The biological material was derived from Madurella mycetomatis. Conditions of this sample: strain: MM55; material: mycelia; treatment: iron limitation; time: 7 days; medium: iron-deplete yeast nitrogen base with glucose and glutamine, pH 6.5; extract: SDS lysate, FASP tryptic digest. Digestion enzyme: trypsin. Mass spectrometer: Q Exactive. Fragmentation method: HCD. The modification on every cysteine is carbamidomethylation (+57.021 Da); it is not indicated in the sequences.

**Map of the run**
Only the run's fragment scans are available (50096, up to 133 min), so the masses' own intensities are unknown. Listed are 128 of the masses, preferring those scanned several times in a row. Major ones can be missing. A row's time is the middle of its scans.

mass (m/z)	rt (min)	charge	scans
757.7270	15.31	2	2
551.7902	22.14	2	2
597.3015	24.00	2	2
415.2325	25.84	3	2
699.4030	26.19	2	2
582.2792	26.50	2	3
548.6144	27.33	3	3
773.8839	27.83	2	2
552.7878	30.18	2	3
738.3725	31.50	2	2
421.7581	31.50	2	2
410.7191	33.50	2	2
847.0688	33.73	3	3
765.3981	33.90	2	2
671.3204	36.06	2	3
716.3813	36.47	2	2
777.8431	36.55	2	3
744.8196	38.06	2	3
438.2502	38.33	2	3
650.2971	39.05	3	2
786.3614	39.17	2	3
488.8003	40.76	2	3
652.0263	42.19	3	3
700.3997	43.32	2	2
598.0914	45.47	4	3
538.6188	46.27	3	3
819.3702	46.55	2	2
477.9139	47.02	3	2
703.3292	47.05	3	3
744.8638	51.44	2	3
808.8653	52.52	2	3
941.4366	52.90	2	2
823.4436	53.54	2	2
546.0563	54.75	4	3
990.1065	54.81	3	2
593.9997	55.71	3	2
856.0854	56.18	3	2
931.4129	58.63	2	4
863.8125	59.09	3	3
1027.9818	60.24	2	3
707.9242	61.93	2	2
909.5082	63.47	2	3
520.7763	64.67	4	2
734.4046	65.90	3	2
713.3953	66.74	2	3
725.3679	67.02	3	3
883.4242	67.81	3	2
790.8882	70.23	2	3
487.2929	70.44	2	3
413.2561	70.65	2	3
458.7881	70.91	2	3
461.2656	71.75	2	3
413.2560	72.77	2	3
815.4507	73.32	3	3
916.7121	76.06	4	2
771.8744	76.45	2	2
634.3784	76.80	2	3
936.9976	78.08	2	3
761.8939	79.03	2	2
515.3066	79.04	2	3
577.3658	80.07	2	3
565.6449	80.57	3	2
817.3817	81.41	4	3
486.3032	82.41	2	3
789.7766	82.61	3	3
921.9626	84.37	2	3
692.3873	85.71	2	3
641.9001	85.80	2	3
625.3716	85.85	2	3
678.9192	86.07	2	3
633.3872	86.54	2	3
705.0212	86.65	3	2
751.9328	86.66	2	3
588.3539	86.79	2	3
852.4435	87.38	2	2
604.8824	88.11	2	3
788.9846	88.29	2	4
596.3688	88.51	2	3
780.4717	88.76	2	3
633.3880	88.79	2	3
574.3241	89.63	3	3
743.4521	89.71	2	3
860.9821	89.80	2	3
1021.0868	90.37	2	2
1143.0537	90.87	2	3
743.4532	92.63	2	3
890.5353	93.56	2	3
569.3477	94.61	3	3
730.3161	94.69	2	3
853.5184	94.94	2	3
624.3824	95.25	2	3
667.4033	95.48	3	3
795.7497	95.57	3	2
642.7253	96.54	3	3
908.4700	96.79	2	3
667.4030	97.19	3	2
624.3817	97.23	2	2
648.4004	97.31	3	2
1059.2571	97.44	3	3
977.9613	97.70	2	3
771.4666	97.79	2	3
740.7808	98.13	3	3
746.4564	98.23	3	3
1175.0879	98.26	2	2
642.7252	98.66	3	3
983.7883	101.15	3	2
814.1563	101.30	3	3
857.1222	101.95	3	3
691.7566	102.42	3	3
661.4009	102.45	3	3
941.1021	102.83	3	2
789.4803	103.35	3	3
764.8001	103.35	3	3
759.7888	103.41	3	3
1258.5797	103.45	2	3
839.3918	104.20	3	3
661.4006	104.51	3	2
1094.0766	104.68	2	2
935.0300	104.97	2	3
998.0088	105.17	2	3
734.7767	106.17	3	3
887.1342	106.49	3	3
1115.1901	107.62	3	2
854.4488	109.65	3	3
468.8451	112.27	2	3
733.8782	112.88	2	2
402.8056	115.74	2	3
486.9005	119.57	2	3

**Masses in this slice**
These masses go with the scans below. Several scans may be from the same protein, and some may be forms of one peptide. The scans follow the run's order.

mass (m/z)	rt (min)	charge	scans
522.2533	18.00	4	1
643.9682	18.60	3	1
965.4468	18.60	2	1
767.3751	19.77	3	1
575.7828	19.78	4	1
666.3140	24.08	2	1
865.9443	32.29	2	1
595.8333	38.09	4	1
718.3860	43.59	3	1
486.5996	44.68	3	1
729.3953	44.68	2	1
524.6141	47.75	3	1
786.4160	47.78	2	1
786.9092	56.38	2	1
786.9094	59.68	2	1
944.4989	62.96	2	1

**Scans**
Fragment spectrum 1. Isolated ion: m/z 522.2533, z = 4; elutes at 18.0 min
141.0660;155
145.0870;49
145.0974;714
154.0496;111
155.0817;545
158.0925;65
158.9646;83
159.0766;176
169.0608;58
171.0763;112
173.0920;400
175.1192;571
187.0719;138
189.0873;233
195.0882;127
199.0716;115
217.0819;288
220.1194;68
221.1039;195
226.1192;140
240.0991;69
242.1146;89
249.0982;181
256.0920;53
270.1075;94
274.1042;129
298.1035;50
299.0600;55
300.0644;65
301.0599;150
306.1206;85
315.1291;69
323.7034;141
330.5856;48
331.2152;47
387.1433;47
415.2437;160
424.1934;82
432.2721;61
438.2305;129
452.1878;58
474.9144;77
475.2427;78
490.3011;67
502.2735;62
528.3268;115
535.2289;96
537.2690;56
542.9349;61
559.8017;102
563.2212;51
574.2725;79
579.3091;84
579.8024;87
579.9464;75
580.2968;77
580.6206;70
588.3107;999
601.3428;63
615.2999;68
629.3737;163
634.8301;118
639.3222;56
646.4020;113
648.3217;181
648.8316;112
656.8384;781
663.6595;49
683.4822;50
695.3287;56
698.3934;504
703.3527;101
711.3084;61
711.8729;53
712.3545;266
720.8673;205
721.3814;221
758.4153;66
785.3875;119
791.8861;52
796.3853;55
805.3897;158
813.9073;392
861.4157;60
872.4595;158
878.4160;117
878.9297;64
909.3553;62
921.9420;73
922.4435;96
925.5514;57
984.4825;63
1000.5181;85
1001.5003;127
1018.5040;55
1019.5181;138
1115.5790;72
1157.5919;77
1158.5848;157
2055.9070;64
Putative peptide: ATASEGEQHGTQNETLTRR [0.99]
From: Tropomyosin-1 (MMYC01_205753, A0A175W2K5)
Identified fragments: 588.3107 -> y(10)++, 656.8384 -> y(11)++, 145.0974 -> a(2), 175.1192 -> y(1), 155.0817 -> b(2)-H2O, 173.0920 -> b(2), 813.9073 -> y(14)++, 217.0819 -> int SE, 712.3545 -> y(12)-NH3++, 189.0873 -> int SE-CO, 720.8673 -> y(12)++, 648.3217 -> y(11)-NH3++, 159.0766 -> int AS, 629.3737 -> y(5)-NH3, 415.2437 -> y(3)-NH3, 805.3897 -> y(14)-NH3++, 872.4595 -> y(7)-NH3, 1158.5848 -> y(10)-NH3, 141.0660 -> int AS-H2O, 323.7034 -> y(5)++, 226.1192 -> b(3)-H2O, 187.0719 -> int EG, 274.1042 -> int SEG, 438.2305 -> y(11)+++, 195.0882 -> int HG, 785.3875 -> y(13)++, 878.4160 -> y(15)++, 199.0716 -> int SE-H2O, 528.3268 -> y(4)-NH3, 646.4020 -> y(5), 559.8017 -> y(9)++, 922.4435 -> y(16)++ isotope, 535.2289 -> b(11)++, 579.8024 -> y(10)-NH3++, 1000.5181 -> y(8)-NH3, 579.3091 -> y(10)-H2O++, 424.1934 -> int QHGT, 1157.5919 -> y(10)-H2O, 921.9420 -> y(16)++, 315.1291 -> int GEQ, 758.4153 -> y(6)-NH3, 158.0925 -> y(1)-NH3, 432.2721 -> y(3), 542.9349 -> y(14)+++, 452.1878 -> int GEQH, 169.0608 -> int EG-H2O, 256.0920 -> int SEG-H2O, 711.8729 -> y(12)-H2O++, 331.2152 -> y(2)

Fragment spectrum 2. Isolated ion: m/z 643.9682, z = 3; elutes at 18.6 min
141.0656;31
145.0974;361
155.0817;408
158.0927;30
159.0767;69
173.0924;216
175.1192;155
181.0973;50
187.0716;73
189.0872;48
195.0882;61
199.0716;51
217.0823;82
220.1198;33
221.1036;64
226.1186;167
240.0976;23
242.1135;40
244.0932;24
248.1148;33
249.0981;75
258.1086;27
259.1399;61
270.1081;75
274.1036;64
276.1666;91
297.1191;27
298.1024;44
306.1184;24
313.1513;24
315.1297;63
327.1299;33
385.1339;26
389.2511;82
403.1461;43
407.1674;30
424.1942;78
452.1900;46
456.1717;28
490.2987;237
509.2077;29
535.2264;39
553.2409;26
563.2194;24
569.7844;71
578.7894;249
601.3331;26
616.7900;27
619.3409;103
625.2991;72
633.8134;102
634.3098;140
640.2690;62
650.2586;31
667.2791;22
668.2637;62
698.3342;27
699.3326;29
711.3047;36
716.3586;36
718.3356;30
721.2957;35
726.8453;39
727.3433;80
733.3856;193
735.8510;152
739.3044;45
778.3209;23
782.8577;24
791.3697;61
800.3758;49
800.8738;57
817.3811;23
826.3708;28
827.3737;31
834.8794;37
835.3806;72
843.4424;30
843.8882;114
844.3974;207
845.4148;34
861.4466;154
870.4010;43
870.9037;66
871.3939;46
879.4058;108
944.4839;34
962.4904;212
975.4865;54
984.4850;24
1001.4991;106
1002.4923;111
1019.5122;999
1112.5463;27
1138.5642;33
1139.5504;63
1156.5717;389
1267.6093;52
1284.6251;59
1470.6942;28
Relative to scan 1, this peptide measures about 156.10 Da lighter. Recurring here: that scan's b(2), b(11)++ and y(1). Shifted by that mass, divided by the ion's charge: that scan's y(3) to 276.1666 (y(2) here), y(5) to 490.2987 (y(4) here), y(11)++ to 578.7894 (y(10)++ here), y(14)++ to 735.8510 (y(13)++ here), y(15)++ to 800.3758 (y(14)++ here).
Putative peptide: ATASEGEQHGTQNETLTR [0.99]
From: Tropomyosin-1 (MMYC01_205753, A0A175W2K5)
Identified fragments: 1019.5122 -> y(9), 155.0817 -> b(2)-H2O, 1156.5717 -> y(10), 145.0974 -> a(2), 578.7894 -> y(10)++, 490.2987 -> y(4), 173.0924 -> b(2), 962.4904 -> y(8), 844.3974 -> y(15)++ isotope, 733.3856 -> y(6), 226.1186 -> b(3)-H2O, 175.1192 -> y(1), 861.4466 -> y(7), 735.8510 -> y(13)++, 634.3098 -> y(11)-NH3++, 843.8882 -> y(15)++, 1002.4923 -> y(9)-NH3, 879.4058 -> y(16)++, 1001.4991 -> y(9)-H2O, 619.3409 -> y(5), 633.8134 -> y(11)-H2O++, 276.1666 -> y(2), 389.2511 -> y(3), 217.0823 -> int SE, 727.3433 -> y(13)-NH3++, 424.1942 -> int QHGT, 187.0716 -> int EG, 835.3806 -> y(15)-NH3++, 569.7844 -> y(10)-H2O++, 159.0767 -> int AS, 870.9037 -> y(16)-H2O++ isotope, 274.1036 -> int SEG, 1139.5504 -> y(10)-NH3, 315.1297 -> int GEQ, 791.3697 -> y(14)-H2O++, 195.0882 -> int HG, 259.1399 -> y(2)-NH3, 1284.6251 -> y(11), 800.8738 -> y(14)++ isotope, 1267.6093 -> y(11)-NH3, 199.0716 -> int SE-H2O, 800.3758 -> y(14)++, 189.0872 -> int SE-CO, 452.1900 -> int GEQH, 870.4010 -> y(16)-H2O++, 403.1461 -> int SEGE, 535.2264 -> b(11)++, 726.8453 -> y(13)-H2O++, 834.8794 -> y(15)-H2O++, 716.3586 -> y(6)-NH3, 944.4839 -> y(8)-H2O, 1138.5642 -> y(10)-H2O, 141.0656 -> int AS-H2O, 158.0927 -> y(1)-NH3, 1470.6942 -> y(13), 698.3342 -> y(12)-H2O++, 297.1191 -> int GEQ-H2O, 258.1086 -> int EQ, 601.3331 -> y(5)-H2O, 244.0932 -> int NE, 313.1513 -> b(4)-H2O, 240.0976 -> int EQ-H2O

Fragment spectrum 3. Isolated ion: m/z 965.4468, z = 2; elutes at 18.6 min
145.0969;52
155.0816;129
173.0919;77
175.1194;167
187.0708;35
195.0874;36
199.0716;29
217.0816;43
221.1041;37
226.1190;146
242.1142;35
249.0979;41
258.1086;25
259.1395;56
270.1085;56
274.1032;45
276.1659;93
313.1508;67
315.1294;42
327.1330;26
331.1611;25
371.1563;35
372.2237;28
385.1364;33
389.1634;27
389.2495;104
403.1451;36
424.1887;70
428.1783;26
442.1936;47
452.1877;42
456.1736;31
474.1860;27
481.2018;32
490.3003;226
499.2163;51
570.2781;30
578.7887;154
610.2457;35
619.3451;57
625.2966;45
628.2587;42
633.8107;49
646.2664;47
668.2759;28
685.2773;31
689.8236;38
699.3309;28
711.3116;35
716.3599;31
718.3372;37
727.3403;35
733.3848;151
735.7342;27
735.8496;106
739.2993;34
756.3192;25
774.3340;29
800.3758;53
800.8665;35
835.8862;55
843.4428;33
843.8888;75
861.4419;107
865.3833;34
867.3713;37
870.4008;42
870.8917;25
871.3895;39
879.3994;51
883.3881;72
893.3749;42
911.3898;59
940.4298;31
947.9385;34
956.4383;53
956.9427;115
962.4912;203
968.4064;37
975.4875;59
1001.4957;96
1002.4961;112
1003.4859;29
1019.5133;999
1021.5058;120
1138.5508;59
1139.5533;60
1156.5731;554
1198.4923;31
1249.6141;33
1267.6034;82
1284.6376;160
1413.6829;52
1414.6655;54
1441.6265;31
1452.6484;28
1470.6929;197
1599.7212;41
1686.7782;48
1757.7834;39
The same neutral mass as scan 2, in a different charge state and at about the same time. Recurring here: scan 2's y(10), y(10)++, y(11), y(13), y(13)++, y(14)++, y(15)++ and y(16)++.
Putative peptide: ATASEGEQHGTQNETLTR [0.99]
From: Tropomyosin-1 (MMYC01_205753, A0A175W2K5)
Identified fragments: 1019.5133 -> y(9), 1156.5731 -> y(10), 490.3003 -> y(4), 962.4912 -> y(8), 1470.6929 -> y(13), 175.1194 -> y(1), 1284.6376 -> y(11), 578.7887 -> y(10)++, 733.3848 -> y(6), 226.1190 -> b(3)-H2O, 155.0816 -> b(2)-H2O, 956.9427 -> p-NH3++, 1002.4961 -> y(9)-NH3, 861.4419 -> y(7), 735.8496 -> y(13)++, 389.2495 -> y(3), 1001.4957 -> y(9)-H2O, 276.1659 -> y(2), 1267.6034 -> y(11)-NH3, 173.0919 -> b(2), 843.8888 -> y(15)++, 883.3881 -> a(9), 313.1508 -> b(4)-H2O, 1139.5533 -> y(10)-NH3, 911.3898 -> b(9), 1138.5508 -> y(10)-H2O, 619.3451 -> y(5), 259.1395 -> y(2)-NH3, 800.3758 -> y(14)++, 956.4383 -> p-H2O++, 145.0969 -> a(2), 1413.6829 -> y(12), 499.2163 -> b(6)-H2O, 879.3994 -> y(16)++, 633.8107 -> y(11)-H2O++, 1686.7782 -> y(15), 442.1936 -> b(5)-H2O, 646.2664 -> b(7), 274.1032 -> int SEG, 217.0816 -> int SE, 452.1877 -> int GEQH, 870.4008 -> y(16)-H2O++, 893.3749 -> b(9)-H2O, 315.1294 -> int GEQ, 628.2587 -> b(7)-H2O, 1599.7212 -> y(14), 871.3895 -> y(16)-NH3++ isotope, 1757.7834 -> y(16), 968.4064 -> b(10), 403.1451 -> int SEGE, 195.0874 -> int HG, 187.0708 -> int EG, 727.3403 -> y(13)-NH3++, 843.4428 -> y(7)-H2O, 716.3599 -> y(6)-NH3, 570.2781 -> y(10)-NH3++, 199.0716 -> int SE-H2O, 774.3340 -> b(8), 372.2237 -> y(3)-NH3, 258.1086 -> int EQ, 870.8917 -> y(16)-NH3++, 756.3192 -> b(8)-H2O, 331.1611 -> b(4)

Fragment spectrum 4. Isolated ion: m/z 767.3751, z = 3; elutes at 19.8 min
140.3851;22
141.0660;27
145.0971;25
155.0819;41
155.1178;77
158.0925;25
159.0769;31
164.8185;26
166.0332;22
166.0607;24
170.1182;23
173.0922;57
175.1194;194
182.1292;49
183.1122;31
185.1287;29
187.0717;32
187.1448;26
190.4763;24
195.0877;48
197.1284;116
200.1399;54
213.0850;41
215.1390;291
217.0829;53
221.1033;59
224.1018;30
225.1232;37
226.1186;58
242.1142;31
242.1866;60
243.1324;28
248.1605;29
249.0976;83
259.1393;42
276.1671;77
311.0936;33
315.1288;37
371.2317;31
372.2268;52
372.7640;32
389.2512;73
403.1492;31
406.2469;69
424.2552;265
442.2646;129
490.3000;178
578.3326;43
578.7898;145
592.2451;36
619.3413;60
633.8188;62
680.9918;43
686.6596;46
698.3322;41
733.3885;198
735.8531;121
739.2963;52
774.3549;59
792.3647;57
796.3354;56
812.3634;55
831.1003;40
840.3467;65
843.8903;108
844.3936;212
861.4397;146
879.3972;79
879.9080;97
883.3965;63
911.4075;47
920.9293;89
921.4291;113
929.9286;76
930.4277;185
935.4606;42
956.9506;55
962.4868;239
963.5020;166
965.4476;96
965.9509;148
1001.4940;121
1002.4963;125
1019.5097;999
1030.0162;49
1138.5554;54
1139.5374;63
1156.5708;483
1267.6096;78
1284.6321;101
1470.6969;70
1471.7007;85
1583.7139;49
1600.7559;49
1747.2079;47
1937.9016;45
Against scan 2, the neutral mass is about 370.22 Da heavier. Shared peaks include that scan's y(9), y(10), y(10)++, y(11), y(13), y(13)++, y(15)++ and y(16)++.
Putative peptide: ELKATASEGEQHGTQNETLTR [0.99]
From: Tropomyosin-1 (MMYC01_205753, A0A175W2K5)
Identified fragments: 1019.5097 -> y(9), 1156.5708 -> y(10), 215.1390 -> a(2), 424.2552 -> b(4)-H2O, 962.4868 -> y(8), 844.3936 -> y(15)++ isotope, 733.3885 -> y(6), 175.1194 -> y(1), 490.3000 -> y(4), 965.9509 -> y(18)++ isotope, 861.4397 -> y(7), 578.7898 -> y(10)++, 442.2646 -> b(4), 1002.4963 -> y(9)-NH3, 735.8531 -> y(13)++, 1001.4940 -> y(9)-H2O, 921.4291 -> y(17)-NH3++, 843.8903 -> y(15)++, 1284.6321 -> y(11), 965.4476 -> y(18)++, 920.9293 -> y(17)-H2O++, 1471.7007 -> y(13) isotope, 879.3972 -> y(16)++, 1267.6096 -> y(11)-NH3, 276.1671 -> y(2), 929.9286 -> y(17)++, 389.2512 -> y(3), 1470.6969 -> y(13), 1139.5374 -> y(10)-NH3, 633.8188 -> y(11)-H2O++, 619.3413 -> y(5), 242.1866 -> int LK, 173.0922 -> int AT, 200.1399 -> int KA, 1138.5554 -> y(10)-H2O, 217.0829 -> int SE, 372.2268 -> y(3)-NH3, 195.0877 -> int HG, 259.1393 -> y(2)-NH3, 698.3322 -> y(12)-H2O++, 155.0819 -> int AT-H2O, 225.1232 -> b(2)-H2O, 315.1288 -> int GEQ, 187.0717 -> int EG, 403.1492 -> int SEGE, 371.2317 -> b(3), 159.0769 -> int AS, 243.1324 -> b(2), 141.0660 -> int AS-H2O, 158.0925 -> y(1)-NH3, 145.0971 -> int AT-CO

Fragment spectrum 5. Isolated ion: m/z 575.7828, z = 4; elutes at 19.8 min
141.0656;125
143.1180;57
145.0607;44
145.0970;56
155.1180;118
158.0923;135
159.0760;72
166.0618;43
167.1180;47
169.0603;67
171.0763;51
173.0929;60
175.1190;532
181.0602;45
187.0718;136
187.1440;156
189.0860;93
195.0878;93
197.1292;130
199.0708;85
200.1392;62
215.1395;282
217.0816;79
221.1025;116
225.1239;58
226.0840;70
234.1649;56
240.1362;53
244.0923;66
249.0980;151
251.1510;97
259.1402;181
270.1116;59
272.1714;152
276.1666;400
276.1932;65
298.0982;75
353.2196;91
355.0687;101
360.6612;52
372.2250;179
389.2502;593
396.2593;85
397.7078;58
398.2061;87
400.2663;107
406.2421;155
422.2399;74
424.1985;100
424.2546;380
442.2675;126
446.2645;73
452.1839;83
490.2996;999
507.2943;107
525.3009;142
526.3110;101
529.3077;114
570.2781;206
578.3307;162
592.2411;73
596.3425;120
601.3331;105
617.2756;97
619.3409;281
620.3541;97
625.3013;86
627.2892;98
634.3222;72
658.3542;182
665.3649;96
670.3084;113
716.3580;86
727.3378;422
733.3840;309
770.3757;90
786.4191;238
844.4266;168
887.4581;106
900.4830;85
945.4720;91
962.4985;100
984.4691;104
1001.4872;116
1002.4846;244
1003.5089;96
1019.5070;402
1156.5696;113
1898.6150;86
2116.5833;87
The same neutral mass as scan 4, at another charge and at about the same time. Recurring here: that scan's y(2), y(3), y(4), y(5), y(6), y(8), y(9) and y(10).
Putative peptide: ELKATASEGEQHGTQNETLTR [0.99]
From: Tropomyosin-1 (MMYC01_205753, A0A175W2K5)
Identified fragments: 490.2996 -> y(4), 389.2502 -> y(3), 175.1190 -> y(1), 727.3378 -> y(13)-NH3++, 1019.5070 -> y(9), 276.1666 -> y(2), 424.2546 -> b(4)-H2O, 733.3840 -> y(6), 215.1395 -> a(2), 619.3409 -> y(5), 1002.4846 -> y(9)-NH3, 570.2781 -> y(10)-NH3++, 259.1402 -> y(2)-NH3, 372.2250 -> y(3)-NH3, 525.3009 -> b(5)-H2O, 187.0718 -> int EG, 158.0923 -> y(1)-NH3, 442.2675 -> b(4), 141.0656 -> int AS-H2O, 596.3425 -> b(6)-H2O, 1156.5696 -> y(10), 601.3331 -> y(5)-H2O, 962.4985 -> y(8), 189.0860 -> int SE-CO, 195.0878 -> int HG, 945.4720 -> y(8)-NH3, 353.2196 -> b(3)-H2O, 716.3580 -> y(6)-NH3, 199.0708 -> int SE-H2O, 217.0816 -> int SE, 159.0760 -> int AS, 226.0840 -> int NE-H2O, 169.0603 -> int EG-H2O, 244.0923 -> int NE, 200.1392 -> int KA, 173.0929 -> int AT, 225.1239 -> b(2)-H2O, 145.0970 -> int AT-CO

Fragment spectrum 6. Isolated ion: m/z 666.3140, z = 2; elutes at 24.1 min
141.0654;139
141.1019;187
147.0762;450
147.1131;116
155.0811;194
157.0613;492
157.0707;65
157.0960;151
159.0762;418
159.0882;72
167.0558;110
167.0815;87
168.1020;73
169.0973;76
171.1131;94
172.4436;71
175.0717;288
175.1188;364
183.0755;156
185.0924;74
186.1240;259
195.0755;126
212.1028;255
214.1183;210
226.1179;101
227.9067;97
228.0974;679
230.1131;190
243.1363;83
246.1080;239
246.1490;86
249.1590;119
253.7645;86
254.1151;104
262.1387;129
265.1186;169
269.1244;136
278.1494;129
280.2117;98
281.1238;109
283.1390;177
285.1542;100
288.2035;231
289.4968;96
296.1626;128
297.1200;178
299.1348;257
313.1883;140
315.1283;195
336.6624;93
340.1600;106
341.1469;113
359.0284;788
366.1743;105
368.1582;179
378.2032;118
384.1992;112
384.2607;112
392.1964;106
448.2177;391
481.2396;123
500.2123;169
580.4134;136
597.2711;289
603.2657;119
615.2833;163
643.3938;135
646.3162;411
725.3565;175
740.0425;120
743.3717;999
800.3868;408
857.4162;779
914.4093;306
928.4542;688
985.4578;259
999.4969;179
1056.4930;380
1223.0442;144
Putative peptide: SSASAAGGPPTWDK [0.99]
From: Dolichyl-diphosphooligosaccharide--protein glycosyltransferase subunit OST2 (MMYC01_208768, A0A175VRX7)
Identified fragments: 743.3717 -> y(6), 857.4162 -> y(8), 928.4542 -> y(9), 228.0974 -> b(3)-H2O, 157.0613 -> b(2)-H2O, 147.0762 -> a(2), 646.3162 -> y(5), 800.3868 -> y(7), 448.2177 -> y(3), 175.0717 -> b(2), 212.1028 -> int GGP, 246.1080 -> b(3), 315.1283 -> b(4)-H2O, 230.1131 -> int ASA, 999.4969 -> y(10), 283.1390 -> int AGGP, 725.3565 -> y(6)-H2O, 500.2123 -> int PTWD, 278.1494 -> int PPT-H2O, 262.1387 -> y(2), 296.1626 -> int PPT, 147.1131 -> y(1)

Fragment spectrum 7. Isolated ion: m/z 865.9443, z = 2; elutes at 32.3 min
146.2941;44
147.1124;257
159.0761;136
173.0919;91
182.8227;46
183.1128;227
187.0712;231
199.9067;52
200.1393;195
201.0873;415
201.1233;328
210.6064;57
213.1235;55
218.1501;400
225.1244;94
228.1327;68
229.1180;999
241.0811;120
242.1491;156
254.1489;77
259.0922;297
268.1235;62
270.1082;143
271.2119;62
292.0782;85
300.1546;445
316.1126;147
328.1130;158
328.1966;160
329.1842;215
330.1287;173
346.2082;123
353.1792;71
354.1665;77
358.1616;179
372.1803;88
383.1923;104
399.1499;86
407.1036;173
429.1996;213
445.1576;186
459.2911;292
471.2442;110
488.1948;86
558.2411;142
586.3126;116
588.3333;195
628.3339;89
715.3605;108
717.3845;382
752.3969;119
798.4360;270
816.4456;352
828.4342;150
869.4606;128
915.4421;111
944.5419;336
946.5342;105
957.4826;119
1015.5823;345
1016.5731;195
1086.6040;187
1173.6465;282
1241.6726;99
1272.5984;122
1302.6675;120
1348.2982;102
Putative peptide: LDAEESAAKVEELQAK [0.99]
From: Tropomyosin-1 (MMYC01_205753, A0A175W2K5)
Identified fragments: 229.1180 -> b(2), 300.1546 -> b(3), 201.0873 -> int AE, 218.1501 -> y(2), 717.3845 -> y(6), 816.4456 -> y(7), 1015.5823 -> y(9), 944.5419 -> y(8), 201.1233 -> a(2), 259.0922 -> int EE, 459.2911 -> y(4), 1173.6465 -> y(11), 798.4360 -> y(7)-H2O, 147.1124 -> y(1), 187.0712 -> int DA, 329.1842 -> y(3)-NH3, 429.1996 -> b(4), 588.3333 -> y(5), 200.1393 -> y(2)-H2O, 1086.6040 -> y(10), 445.1576 -> int DAEE, 358.1616 -> int VEE, 330.1287 -> int AEE, 328.1966 -> y(3)-H2O, 242.1491 -> int LQ, 316.1126 -> int DAE, 558.2411 -> b(5), 159.0761 -> int SA, 346.2082 -> y(3), 1272.5984 -> b(12), 241.0811 -> int EE-H2O, 915.4421 -> b(9), 471.2442 -> int VEEL, 173.0919 -> int AE-CO

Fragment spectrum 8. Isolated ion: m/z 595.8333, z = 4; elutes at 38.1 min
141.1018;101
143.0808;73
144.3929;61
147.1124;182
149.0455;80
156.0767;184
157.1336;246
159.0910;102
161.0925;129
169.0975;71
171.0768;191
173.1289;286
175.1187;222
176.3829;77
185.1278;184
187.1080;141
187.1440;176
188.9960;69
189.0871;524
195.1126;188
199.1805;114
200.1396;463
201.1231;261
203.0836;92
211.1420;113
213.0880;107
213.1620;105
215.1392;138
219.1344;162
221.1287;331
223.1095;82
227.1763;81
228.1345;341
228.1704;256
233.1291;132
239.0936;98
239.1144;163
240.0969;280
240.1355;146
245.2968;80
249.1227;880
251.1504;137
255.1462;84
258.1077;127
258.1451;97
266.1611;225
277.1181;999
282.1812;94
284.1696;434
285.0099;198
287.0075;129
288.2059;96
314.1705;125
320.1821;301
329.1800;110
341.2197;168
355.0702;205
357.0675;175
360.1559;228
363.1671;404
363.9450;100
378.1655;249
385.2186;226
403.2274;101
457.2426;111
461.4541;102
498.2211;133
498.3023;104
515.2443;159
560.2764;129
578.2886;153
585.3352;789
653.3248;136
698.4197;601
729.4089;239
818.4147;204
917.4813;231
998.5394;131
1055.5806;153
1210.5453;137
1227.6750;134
Putative peptide: VKALEQDSLAKEQEIISLTHK [0.90]
From: Tropomyosin-1 (MMYC01_205753, A0A175W2K5)
Identified fragments: 585.3352 -> y(5), 698.4197 -> y(6), 284.1696 -> y(2), 228.1704 -> b(2), 385.2186 -> y(3), 266.1611 -> y(2)-H2O, 147.1124 -> y(1), 1055.5806 -> b(10), 998.5394 -> b(18)++, 211.1420 -> b(2)-NH3, 498.3023 -> y(4), 141.1018 -> b(3)-H2O++, 282.1812 -> b(3)-NH3

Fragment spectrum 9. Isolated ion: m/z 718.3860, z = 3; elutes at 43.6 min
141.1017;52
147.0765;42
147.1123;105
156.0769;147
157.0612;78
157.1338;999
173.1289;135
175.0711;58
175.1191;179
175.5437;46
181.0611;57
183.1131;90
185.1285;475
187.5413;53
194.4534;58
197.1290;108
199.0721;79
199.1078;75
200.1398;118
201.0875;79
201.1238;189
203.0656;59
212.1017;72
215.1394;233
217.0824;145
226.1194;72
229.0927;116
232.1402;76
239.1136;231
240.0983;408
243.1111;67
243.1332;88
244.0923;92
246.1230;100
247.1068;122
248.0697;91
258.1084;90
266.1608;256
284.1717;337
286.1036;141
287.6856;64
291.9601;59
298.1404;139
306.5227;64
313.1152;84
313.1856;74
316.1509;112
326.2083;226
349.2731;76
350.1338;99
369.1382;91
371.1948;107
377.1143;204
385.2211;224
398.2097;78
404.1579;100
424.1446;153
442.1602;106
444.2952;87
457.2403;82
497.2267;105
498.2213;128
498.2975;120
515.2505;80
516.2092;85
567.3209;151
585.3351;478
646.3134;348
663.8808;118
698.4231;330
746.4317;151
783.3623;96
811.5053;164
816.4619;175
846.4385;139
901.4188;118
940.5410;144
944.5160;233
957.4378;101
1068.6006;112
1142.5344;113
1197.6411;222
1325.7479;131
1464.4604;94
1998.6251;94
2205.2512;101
Relative to scan 8, the neutral mass is about 227.17 Da lighter. Recurring here: scan 8's y(1), y(2), y(3), y(4), y(5) and y(6).
Putative peptide: ALEQDSLAKEQEIISLTHK [0.99]
From: Tropomyosin-1 (MMYC01_205753, A0A175W2K5)
Identified fragments: 157.1338 -> a(2), 585.3351 -> y(5), 185.1285 -> b(2), 284.1717 -> y(2), 698.4231 -> y(6), 266.1608 -> y(2)-H2O, 385.2211 -> y(3), 1197.6411 -> y(10), 811.5053 -> y(7), 567.3209 -> y(5)-H2O, 746.4317 -> y(13)-H2O++, 940.5410 -> y(8), 298.1404 -> int DSL-H2O, 1325.7479 -> y(11), 498.2975 -> y(4), 316.1509 -> int DSL, 1068.6006 -> y(9), 371.1948 -> int LEQ, 147.1123 -> y(1), 457.2403 -> int AKEQ

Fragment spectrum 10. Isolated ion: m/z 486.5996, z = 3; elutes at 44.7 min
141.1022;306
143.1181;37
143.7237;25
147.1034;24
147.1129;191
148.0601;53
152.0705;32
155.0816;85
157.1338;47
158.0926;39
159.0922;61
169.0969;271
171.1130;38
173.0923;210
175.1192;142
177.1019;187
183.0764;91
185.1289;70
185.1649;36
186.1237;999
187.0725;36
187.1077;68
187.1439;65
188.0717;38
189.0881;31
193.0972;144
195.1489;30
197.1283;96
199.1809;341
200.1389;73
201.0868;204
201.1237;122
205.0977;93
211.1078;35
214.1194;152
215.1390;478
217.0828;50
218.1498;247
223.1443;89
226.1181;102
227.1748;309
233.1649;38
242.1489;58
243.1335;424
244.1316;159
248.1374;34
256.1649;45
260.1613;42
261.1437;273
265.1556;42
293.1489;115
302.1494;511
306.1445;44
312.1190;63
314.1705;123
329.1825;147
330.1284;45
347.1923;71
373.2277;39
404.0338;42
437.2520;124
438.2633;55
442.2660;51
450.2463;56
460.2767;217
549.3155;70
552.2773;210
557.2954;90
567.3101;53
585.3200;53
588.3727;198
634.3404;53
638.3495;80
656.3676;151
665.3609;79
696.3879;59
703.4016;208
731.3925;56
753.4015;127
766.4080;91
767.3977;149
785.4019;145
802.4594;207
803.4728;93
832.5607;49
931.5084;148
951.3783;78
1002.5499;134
Putative peptide: NVLEAEVDKLEAK [0.99]
From: Tropomyosin-1 (MMYC01_205753, A0A175W2K5)
Identified fragments: 186.1237 -> a(2), 218.1498 -> y(2), 460.2767 -> y(4), 703.4016 -> y(6), 802.4594 -> y(7), 588.3727 -> y(5), 147.1129 -> y(1), 214.1194 -> b(2), 931.5084 -> y(8), 329.1825 -> y(3)-H2O, 1002.5499 -> y(9), 314.1705 -> int LEA, 201.1237 -> y(2)-NH3, 557.2954 -> y(10)-H2O++, 200.1389 -> y(2)-H2O, 347.1923 -> y(3), 312.1190 -> int EAE-H2O, 442.2660 -> y(4)-H2O, 330.1284 -> int EAE

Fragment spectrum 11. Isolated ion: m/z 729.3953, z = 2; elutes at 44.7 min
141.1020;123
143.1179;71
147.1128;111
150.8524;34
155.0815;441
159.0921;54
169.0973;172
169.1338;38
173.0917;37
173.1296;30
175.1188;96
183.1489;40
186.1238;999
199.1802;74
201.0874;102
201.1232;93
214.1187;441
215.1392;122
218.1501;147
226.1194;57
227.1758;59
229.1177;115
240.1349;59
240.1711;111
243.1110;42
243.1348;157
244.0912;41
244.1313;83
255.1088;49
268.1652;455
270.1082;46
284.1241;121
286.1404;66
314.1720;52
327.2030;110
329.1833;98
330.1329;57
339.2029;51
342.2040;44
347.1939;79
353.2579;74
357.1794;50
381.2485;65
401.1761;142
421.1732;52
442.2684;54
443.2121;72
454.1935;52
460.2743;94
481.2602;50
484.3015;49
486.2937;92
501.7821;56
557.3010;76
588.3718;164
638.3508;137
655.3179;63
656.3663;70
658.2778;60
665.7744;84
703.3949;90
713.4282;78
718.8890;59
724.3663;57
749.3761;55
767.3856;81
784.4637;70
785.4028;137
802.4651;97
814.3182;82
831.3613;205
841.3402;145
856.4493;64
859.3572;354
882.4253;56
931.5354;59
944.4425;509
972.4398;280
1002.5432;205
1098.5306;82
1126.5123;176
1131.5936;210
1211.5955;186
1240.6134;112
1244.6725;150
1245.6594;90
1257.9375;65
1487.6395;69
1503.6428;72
The same neutral mass as scan 10, in a different charge state and at about the same time. Shared peaks include that scan's y(1), y(2), y(3), y(4), y(5), y(6), y(7) and y(9).
Putative peptide: NVLEAEVDKLEAK [0.99]
From: Tropomyosin-1 (MMYC01_205753, A0A175W2K5)
Identified fragments: 186.1238 -> a(2), 214.1187 -> b(2), 1131.5936 -> y(10), 1002.5432 -> y(9), 588.3718 -> y(5), 1244.6725 -> y(11), 218.1501 -> y(2), 147.1128 -> y(1), 327.2030 -> b(3), 329.1833 -> y(3)-H2O, 802.4651 -> y(7), 460.2743 -> y(4), 201.1232 -> y(2)-NH3, 703.3949 -> y(6), 347.1939 -> y(3), 557.3010 -> y(10)-H2O++, 443.2121 -> int LEAE, 784.4637 -> y(7)-H2O, 501.7821 -> y(9)++, 442.2684 -> y(4)-H2O, 314.1720 -> int LEA, 342.2040 -> int VLE

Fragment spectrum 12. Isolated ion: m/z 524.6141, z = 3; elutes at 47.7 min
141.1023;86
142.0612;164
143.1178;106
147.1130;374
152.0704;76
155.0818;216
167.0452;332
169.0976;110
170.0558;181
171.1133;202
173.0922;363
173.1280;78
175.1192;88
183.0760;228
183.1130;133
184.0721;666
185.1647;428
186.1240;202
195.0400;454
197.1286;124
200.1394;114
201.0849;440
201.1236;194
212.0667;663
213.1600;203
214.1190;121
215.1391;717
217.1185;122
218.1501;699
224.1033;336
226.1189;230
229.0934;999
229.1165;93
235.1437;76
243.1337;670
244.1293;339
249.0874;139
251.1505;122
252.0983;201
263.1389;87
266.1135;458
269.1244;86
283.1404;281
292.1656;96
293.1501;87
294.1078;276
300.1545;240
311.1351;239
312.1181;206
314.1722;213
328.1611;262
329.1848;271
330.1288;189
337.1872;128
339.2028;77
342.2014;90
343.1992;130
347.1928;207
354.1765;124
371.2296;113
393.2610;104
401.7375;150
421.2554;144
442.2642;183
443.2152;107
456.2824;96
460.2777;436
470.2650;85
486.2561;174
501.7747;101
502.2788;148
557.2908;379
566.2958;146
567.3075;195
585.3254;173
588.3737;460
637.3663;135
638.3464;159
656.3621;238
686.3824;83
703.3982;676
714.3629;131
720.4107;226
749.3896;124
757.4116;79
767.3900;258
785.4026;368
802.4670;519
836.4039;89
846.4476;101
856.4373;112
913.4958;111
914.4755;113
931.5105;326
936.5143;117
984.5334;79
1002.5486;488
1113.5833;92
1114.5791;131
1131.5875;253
Relative to scan 10, the neutral mass is about 114.04 Da heavier. The peaks in common include scan 10's y(2), y(3), y(4), y(5), y(6), y(7), y(8) and y(9). Moved by the same mass: that scan's b(2) to 328.1611 (b(3) here).
Putative peptide: NNVLEAEVDKLEAK [0.99]
From: Tropomyosin-1 (MMYC01_205753, A0A175W2K5)
Identified fragments: 229.0934 -> b(2), 218.1501 -> y(2), 703.3982 -> y(6), 212.0667 -> b(2)-NH3, 802.4670 -> y(7), 1002.5486 -> y(9), 588.3737 -> y(5), 460.2777 -> y(4), 557.2908 -> y(10)-H2O++, 147.1130 -> y(1), 931.5105 -> y(8), 329.1848 -> y(3)-H2O, 328.1611 -> b(3), 1131.5875 -> y(10), 300.1545 -> int AEV, 311.1351 -> b(3)-NH3, 314.1722 -> int LEA, 347.1928 -> y(3), 312.1181 -> int EAE-H2O, 201.1236 -> y(2)-NH3, 330.1288 -> int EAE, 442.2642 -> y(4)-H2O, 486.2561 -> int DKLE, 401.7375 -> y(7)++, 566.2958 -> y(10)++, 343.1992 -> y(6)-H2O++, 200.1394 -> y(2)-H2O, 371.2296 -> int KLE, 914.4755 -> y(8)-NH3, 913.4958 -> y(8)-H2O, 443.2152 -> int LEAE, 501.7747 -> y(9)++, 456.2824 -> int VDKL, 1113.5833 -> y(10)-H2O, 342.2014 -> int VLE, 984.5334 -> y(9)-H2O

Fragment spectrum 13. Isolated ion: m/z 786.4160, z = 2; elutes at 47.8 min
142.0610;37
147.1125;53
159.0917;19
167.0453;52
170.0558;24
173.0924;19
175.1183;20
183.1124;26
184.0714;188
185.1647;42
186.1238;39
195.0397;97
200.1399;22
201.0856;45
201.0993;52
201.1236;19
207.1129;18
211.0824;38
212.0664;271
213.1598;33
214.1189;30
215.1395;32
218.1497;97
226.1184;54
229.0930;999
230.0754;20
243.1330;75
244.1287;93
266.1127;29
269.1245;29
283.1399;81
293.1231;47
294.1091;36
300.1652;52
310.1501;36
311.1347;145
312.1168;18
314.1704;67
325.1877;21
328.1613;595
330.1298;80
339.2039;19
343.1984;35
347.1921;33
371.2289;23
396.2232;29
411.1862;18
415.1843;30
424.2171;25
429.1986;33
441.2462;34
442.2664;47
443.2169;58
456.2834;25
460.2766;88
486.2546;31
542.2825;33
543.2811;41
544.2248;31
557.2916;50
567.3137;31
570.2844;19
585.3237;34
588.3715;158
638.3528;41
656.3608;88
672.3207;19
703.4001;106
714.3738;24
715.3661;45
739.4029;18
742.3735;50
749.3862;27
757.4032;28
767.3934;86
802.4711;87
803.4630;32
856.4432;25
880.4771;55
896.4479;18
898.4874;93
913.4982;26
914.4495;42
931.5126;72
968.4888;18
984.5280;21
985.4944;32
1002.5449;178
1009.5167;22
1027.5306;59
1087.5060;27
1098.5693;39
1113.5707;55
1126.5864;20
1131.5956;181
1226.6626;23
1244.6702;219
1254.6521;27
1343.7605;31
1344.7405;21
The same neutral mass as scan 12, at another charge and at about the same time. Shared peaks include that scan's y(3), y(4), y(5), y(6), y(7), y(8), y(9) and y(10).
Putative peptide: NNVLEAEVDKLEAK [0.99]
From: Tropomyosin-1 (MMYC01_205753, A0A175W2K5)
Identified fragments: 229.0930 -> b(2), 328.1613 -> b(3), 212.0664 -> b(2)-NH3, 1244.6702 -> y(11), 1131.5956 -> y(10), 1002.5449 -> y(9), 588.3715 -> y(5), 311.1347 -> b(3)-NH3, 703.4001 -> y(6), 218.1497 -> y(2), 244.1287 -> int DK, 460.2766 -> y(4), 802.4711 -> y(7), 330.1298 -> int EAE, 243.1330 -> int LE, 931.5126 -> y(8), 314.1704 -> int LEA, 443.2169 -> int LEAE, 1113.5707 -> y(10)-H2O, 147.1125 -> y(1), 300.1652 -> a(3), 201.0993 -> a(2), 557.2916 -> y(10)-H2O++, 442.2664 -> y(4)-H2O, 201.0856 -> int EA, 185.1647 -> int VL-CO, 186.1238 -> int NV-CO, 211.0824 -> b(2)-H2O, 310.1501 -> b(3)-H2O, 343.1984 -> int VDK, 441.2462 -> b(4), 347.1921 -> y(3), 429.1986 -> int EAEV, 213.1598 -> int VL, 215.1395 -> int LE-CO, 486.2546 -> int DKLE, 415.1843 -> int AEVD, 214.1189 -> int NV, 913.4982 -> y(8)-H2O, 456.2834 -> int VDKL, 424.2171 -> b(4)-NH3, 371.2289 -> int KLE, 1226.6626 -> y(11)-H2O, 200.1399 -> y(2)-H2O, 984.5280 -> y(9)-H2O, 173.0924 -> int EA-CO, 570.2844 -> b(5), 201.1236 -> y(2)-NH3, 312.1168 -> int EAE-H2O

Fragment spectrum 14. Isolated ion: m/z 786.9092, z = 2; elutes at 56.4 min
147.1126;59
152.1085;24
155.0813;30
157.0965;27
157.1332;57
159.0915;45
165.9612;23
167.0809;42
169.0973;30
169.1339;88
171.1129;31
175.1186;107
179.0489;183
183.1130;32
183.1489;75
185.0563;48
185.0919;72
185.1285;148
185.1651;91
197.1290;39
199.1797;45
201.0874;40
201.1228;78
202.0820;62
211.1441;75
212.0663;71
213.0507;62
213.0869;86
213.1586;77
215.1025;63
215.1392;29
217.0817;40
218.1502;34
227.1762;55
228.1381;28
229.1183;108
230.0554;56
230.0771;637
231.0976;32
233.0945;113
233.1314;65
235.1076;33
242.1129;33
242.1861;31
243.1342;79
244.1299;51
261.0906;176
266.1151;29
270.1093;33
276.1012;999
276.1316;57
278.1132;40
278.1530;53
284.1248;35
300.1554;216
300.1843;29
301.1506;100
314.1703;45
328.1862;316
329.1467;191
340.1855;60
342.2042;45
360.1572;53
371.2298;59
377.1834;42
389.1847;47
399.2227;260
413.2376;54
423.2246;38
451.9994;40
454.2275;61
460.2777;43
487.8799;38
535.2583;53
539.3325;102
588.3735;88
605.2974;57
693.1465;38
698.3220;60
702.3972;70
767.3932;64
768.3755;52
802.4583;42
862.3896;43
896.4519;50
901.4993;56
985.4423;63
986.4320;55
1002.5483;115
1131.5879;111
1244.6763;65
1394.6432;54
Relative to scan 12, the neutral mass is about 0.98 Da heavier. Recurring here: scan 12's y(1), y(2), y(4), y(5), y(7), y(9) and y(10). Shifted by that mass: that scan's b(2) to 230.0771, b(3) to 329.1467.
Putative peptide: NN[+0.9840]VLEAEVDKLEAK [0.70]; N[+0.9840]NVLEAEVDKLEAK [0.25]
Positional isomers that this scan does not fully resolve.
From: Tropomyosin-1 (MMYC01_205753, A0A175W2K5)
Identified fragments, taking the likeliest candidate: 230.0771 -> b(2), 328.1862 -> int N[+0.9840]VL, 300.1554 -> int AEV, 329.1467 -> b(3), 1002.5483 -> y(9), 1131.5879 -> y(10), 301.1506 -> a(3), 588.3735 -> y(5), 201.1228 -> y(2)-NH3, 212.0663 -> b(2)-H2O, 1244.6763 -> y(11), 985.4423 -> b(9), 202.0820 -> a(2), 213.0507 -> b(2)-NH3, 371.2298 -> int KLE, 147.1126 -> y(1), 605.2974 -> b(11)-NH3++, 413.2376 -> int VLEA, 314.1703 -> int LEA, 342.2042 -> int VLE, 460.2777 -> y(4), 802.4583 -> y(7), 218.1502 -> y(2)

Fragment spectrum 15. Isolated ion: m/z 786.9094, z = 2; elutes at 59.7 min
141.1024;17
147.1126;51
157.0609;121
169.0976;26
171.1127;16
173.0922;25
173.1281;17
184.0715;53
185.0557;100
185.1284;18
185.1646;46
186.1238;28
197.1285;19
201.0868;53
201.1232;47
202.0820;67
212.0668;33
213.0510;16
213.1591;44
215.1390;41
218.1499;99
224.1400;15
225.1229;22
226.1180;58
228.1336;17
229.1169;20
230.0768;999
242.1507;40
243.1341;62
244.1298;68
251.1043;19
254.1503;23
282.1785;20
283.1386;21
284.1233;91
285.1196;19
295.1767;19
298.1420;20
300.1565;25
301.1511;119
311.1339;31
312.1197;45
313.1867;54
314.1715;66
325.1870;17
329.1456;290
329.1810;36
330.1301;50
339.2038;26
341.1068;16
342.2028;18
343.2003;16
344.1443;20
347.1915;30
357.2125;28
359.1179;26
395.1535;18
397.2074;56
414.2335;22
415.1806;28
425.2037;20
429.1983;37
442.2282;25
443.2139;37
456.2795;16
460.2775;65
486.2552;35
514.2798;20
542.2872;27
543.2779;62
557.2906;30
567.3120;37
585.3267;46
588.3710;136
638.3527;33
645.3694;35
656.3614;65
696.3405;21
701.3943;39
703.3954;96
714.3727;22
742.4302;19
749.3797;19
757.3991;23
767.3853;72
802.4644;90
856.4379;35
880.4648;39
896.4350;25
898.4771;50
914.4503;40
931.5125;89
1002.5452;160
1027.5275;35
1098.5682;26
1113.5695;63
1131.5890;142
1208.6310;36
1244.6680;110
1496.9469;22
Compared with scan 12, the neutral mass is about 0.98 Da heavier. Recurring here: scan 12's y(3), y(4), y(5), y(6), y(7), y(8), y(9) and y(10). Moved by the same mass: that scan's b(2) to 230.0768, b(3) to 329.1456.
Putative peptide: NN[+0.9840]VLEAEVDKLEAK [0.80]; N[+0.9840]NVLEAEVDKLEAK [0.20]
Positional isomers that this scan does not fully resolve.
From: Tropomyosin-1 (MMYC01_205753, A0A175W2K5)
Identified fragments, taking the likeliest candidate: 230.0768 -> b(2), 329.1456 -> b(3), 1002.5452 -> y(9), 1131.5890 -> y(10), 588.3710 -> y(5), 301.1511 -> a(3), 1244.6680 -> y(11), 218.1499 -> y(2), 703.3954 -> y(6), 802.4644 -> y(7), 931.5125 -> y(8), 244.1298 -> int DK, 202.0820 -> a(2), 314.1715 -> int LEA, 460.2775 -> y(4), 1113.5695 -> y(10)-H2O, 243.1341 -> int LE, 201.0868 -> int EA, 147.1126 -> y(1), 330.1301 -> int EAE, 201.1232 -> y(2)-NH3, 185.1646 -> int VL-CO, 312.1197 -> b(3)-NH3, 213.1591 -> int VL, 215.1390 -> int LE-CO, 443.2139 -> int LEAE, 429.1983 -> int EAEV, 329.1810 -> y(3)-H2O, 486.2552 -> int DKLE, 212.0668 -> b(2)-H2O, 311.1339 -> b(3)-H2O, 347.1915 -> y(3), 557.2906 -> y(10)-H2O++, 357.2125 -> int DKL, 415.1806 -> int AEVD, 173.0922 -> int EA-CO, 300.1565 -> int AEV, 442.2282 -> b(4), 414.2335 -> a(4), 225.1229 -> int LE-H2O, 344.1443 -> int EVD, 229.1169 -> int EV, 425.2037 -> b(4)-NH3, 342.2028 -> int VLE, 213.0510 -> b(2)-NH3, 456.2795 -> int VDKL

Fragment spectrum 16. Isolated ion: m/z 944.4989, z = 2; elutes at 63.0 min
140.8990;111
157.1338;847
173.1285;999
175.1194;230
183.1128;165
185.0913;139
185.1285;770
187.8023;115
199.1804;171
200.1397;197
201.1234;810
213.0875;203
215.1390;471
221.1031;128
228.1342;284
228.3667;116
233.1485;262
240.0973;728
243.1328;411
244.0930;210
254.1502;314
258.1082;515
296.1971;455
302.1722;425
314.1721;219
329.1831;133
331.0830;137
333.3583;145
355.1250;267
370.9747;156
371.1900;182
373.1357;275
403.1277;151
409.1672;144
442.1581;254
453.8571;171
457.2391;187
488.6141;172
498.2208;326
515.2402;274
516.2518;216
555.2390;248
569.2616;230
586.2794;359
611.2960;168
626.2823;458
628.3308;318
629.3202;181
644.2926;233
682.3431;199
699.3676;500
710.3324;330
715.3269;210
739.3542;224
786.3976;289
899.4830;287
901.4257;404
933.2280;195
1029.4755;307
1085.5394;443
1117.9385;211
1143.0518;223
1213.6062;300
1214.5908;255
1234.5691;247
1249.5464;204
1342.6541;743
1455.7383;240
Putative peptide: ALEQDSLAKEQEIISLT [0.99]
From: Tropomyosin-1 (MMYC01_205753, A0A175W2K5)
Identified fragments: 157.1338 -> a(2), 185.1285 -> b(2), 1342.6541 -> b(12), 215.1390 -> y(2)-H2O, 626.2823 -> b(6)-H2O, 1085.5394 -> b(10), 302.1722 -> y(3)-H2O, 1213.6062 -> b(11), 373.1357 -> int EQD, 355.1250 -> int EQD-H2O, 233.1485 -> y(2), 1455.7383 -> b(13), 644.2926 -> b(6), 739.3542 -> b(7)-H2O, 314.1721 -> b(3), 457.2391 -> int AKEQ, 371.1900 -> int LEQ, 329.1831 -> int AKE

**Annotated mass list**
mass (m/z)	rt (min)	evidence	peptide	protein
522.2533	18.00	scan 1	ATASEGEQHGTQNETLTRR	Tropomyosin-1 (A0A175W2K5)
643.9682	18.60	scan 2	ATASEGEQHGTQNETLTR	Tropomyosin-1 (A0A175W2K5)
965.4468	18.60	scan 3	ATASEGEQHGTQNETLTR	Tropomyosin-1 (A0A175W2K5)
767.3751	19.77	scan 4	ELKATASEGEQHGTQNETLTR	Tropomyosin-1 (A0A175W2K5)
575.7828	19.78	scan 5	ELKATASEGEQHGTQNETLTR	Tropomyosin-1 (A0A175W2K5)
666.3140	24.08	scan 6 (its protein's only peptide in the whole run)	SSASAAGGPPTWDK	Dolichyl-diphosphooligosaccharide--protein glycosyltransferase subunit OST2 (A0A175VRX7) (rests on one peptide)
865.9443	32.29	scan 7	LDAEESAAKVEELQAK	Tropomyosin-1 (A0A175W2K5)
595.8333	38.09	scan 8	VKALEQDSLAKEQEIISLTHK	Tropomyosin-1 (A0A175W2K5)
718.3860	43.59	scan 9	ALEQDSLAKEQEIISLTHK	Tropomyosin-1 (A0A175W2K5)
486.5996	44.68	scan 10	NVLEAEVDKLEAK	Tropomyosin-1 (A0A175W2K5)
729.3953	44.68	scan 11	NVLEAEVDKLEAK	Tropomyosin-1 (A0A175W2K5)
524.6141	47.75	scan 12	NNVLEAEVDKLEAK	Tropomyosin-1 (A0A175W2K5)
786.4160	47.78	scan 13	NNVLEAEVDKLEAK	Tropomyosin-1 (A0A175W2K5)
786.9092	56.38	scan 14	NN[+0.9840]VLEAEVDKLEAK (site uncertain)	Tropomyosin-1 (A0A175W2K5)
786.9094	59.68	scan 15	NN[+0.9840]VLEAEVDKLEAK (site uncertain)	Tropomyosin-1 (A0A175W2K5)
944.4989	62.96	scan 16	ALEQDSLAKEQEIISLT	Tropomyosin-1 (A0A175W2K5)

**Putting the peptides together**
- Scans 1, 2, 3, 4, 5, 7, 8, 9, 10, 11, 12, 13, 14, 15 and 16: 9 peptides of Tropomyosin-1 (MMYC01_205753, A0A175W2K5). These scans cover residues 13-63 and 66-87 of its 161 residues.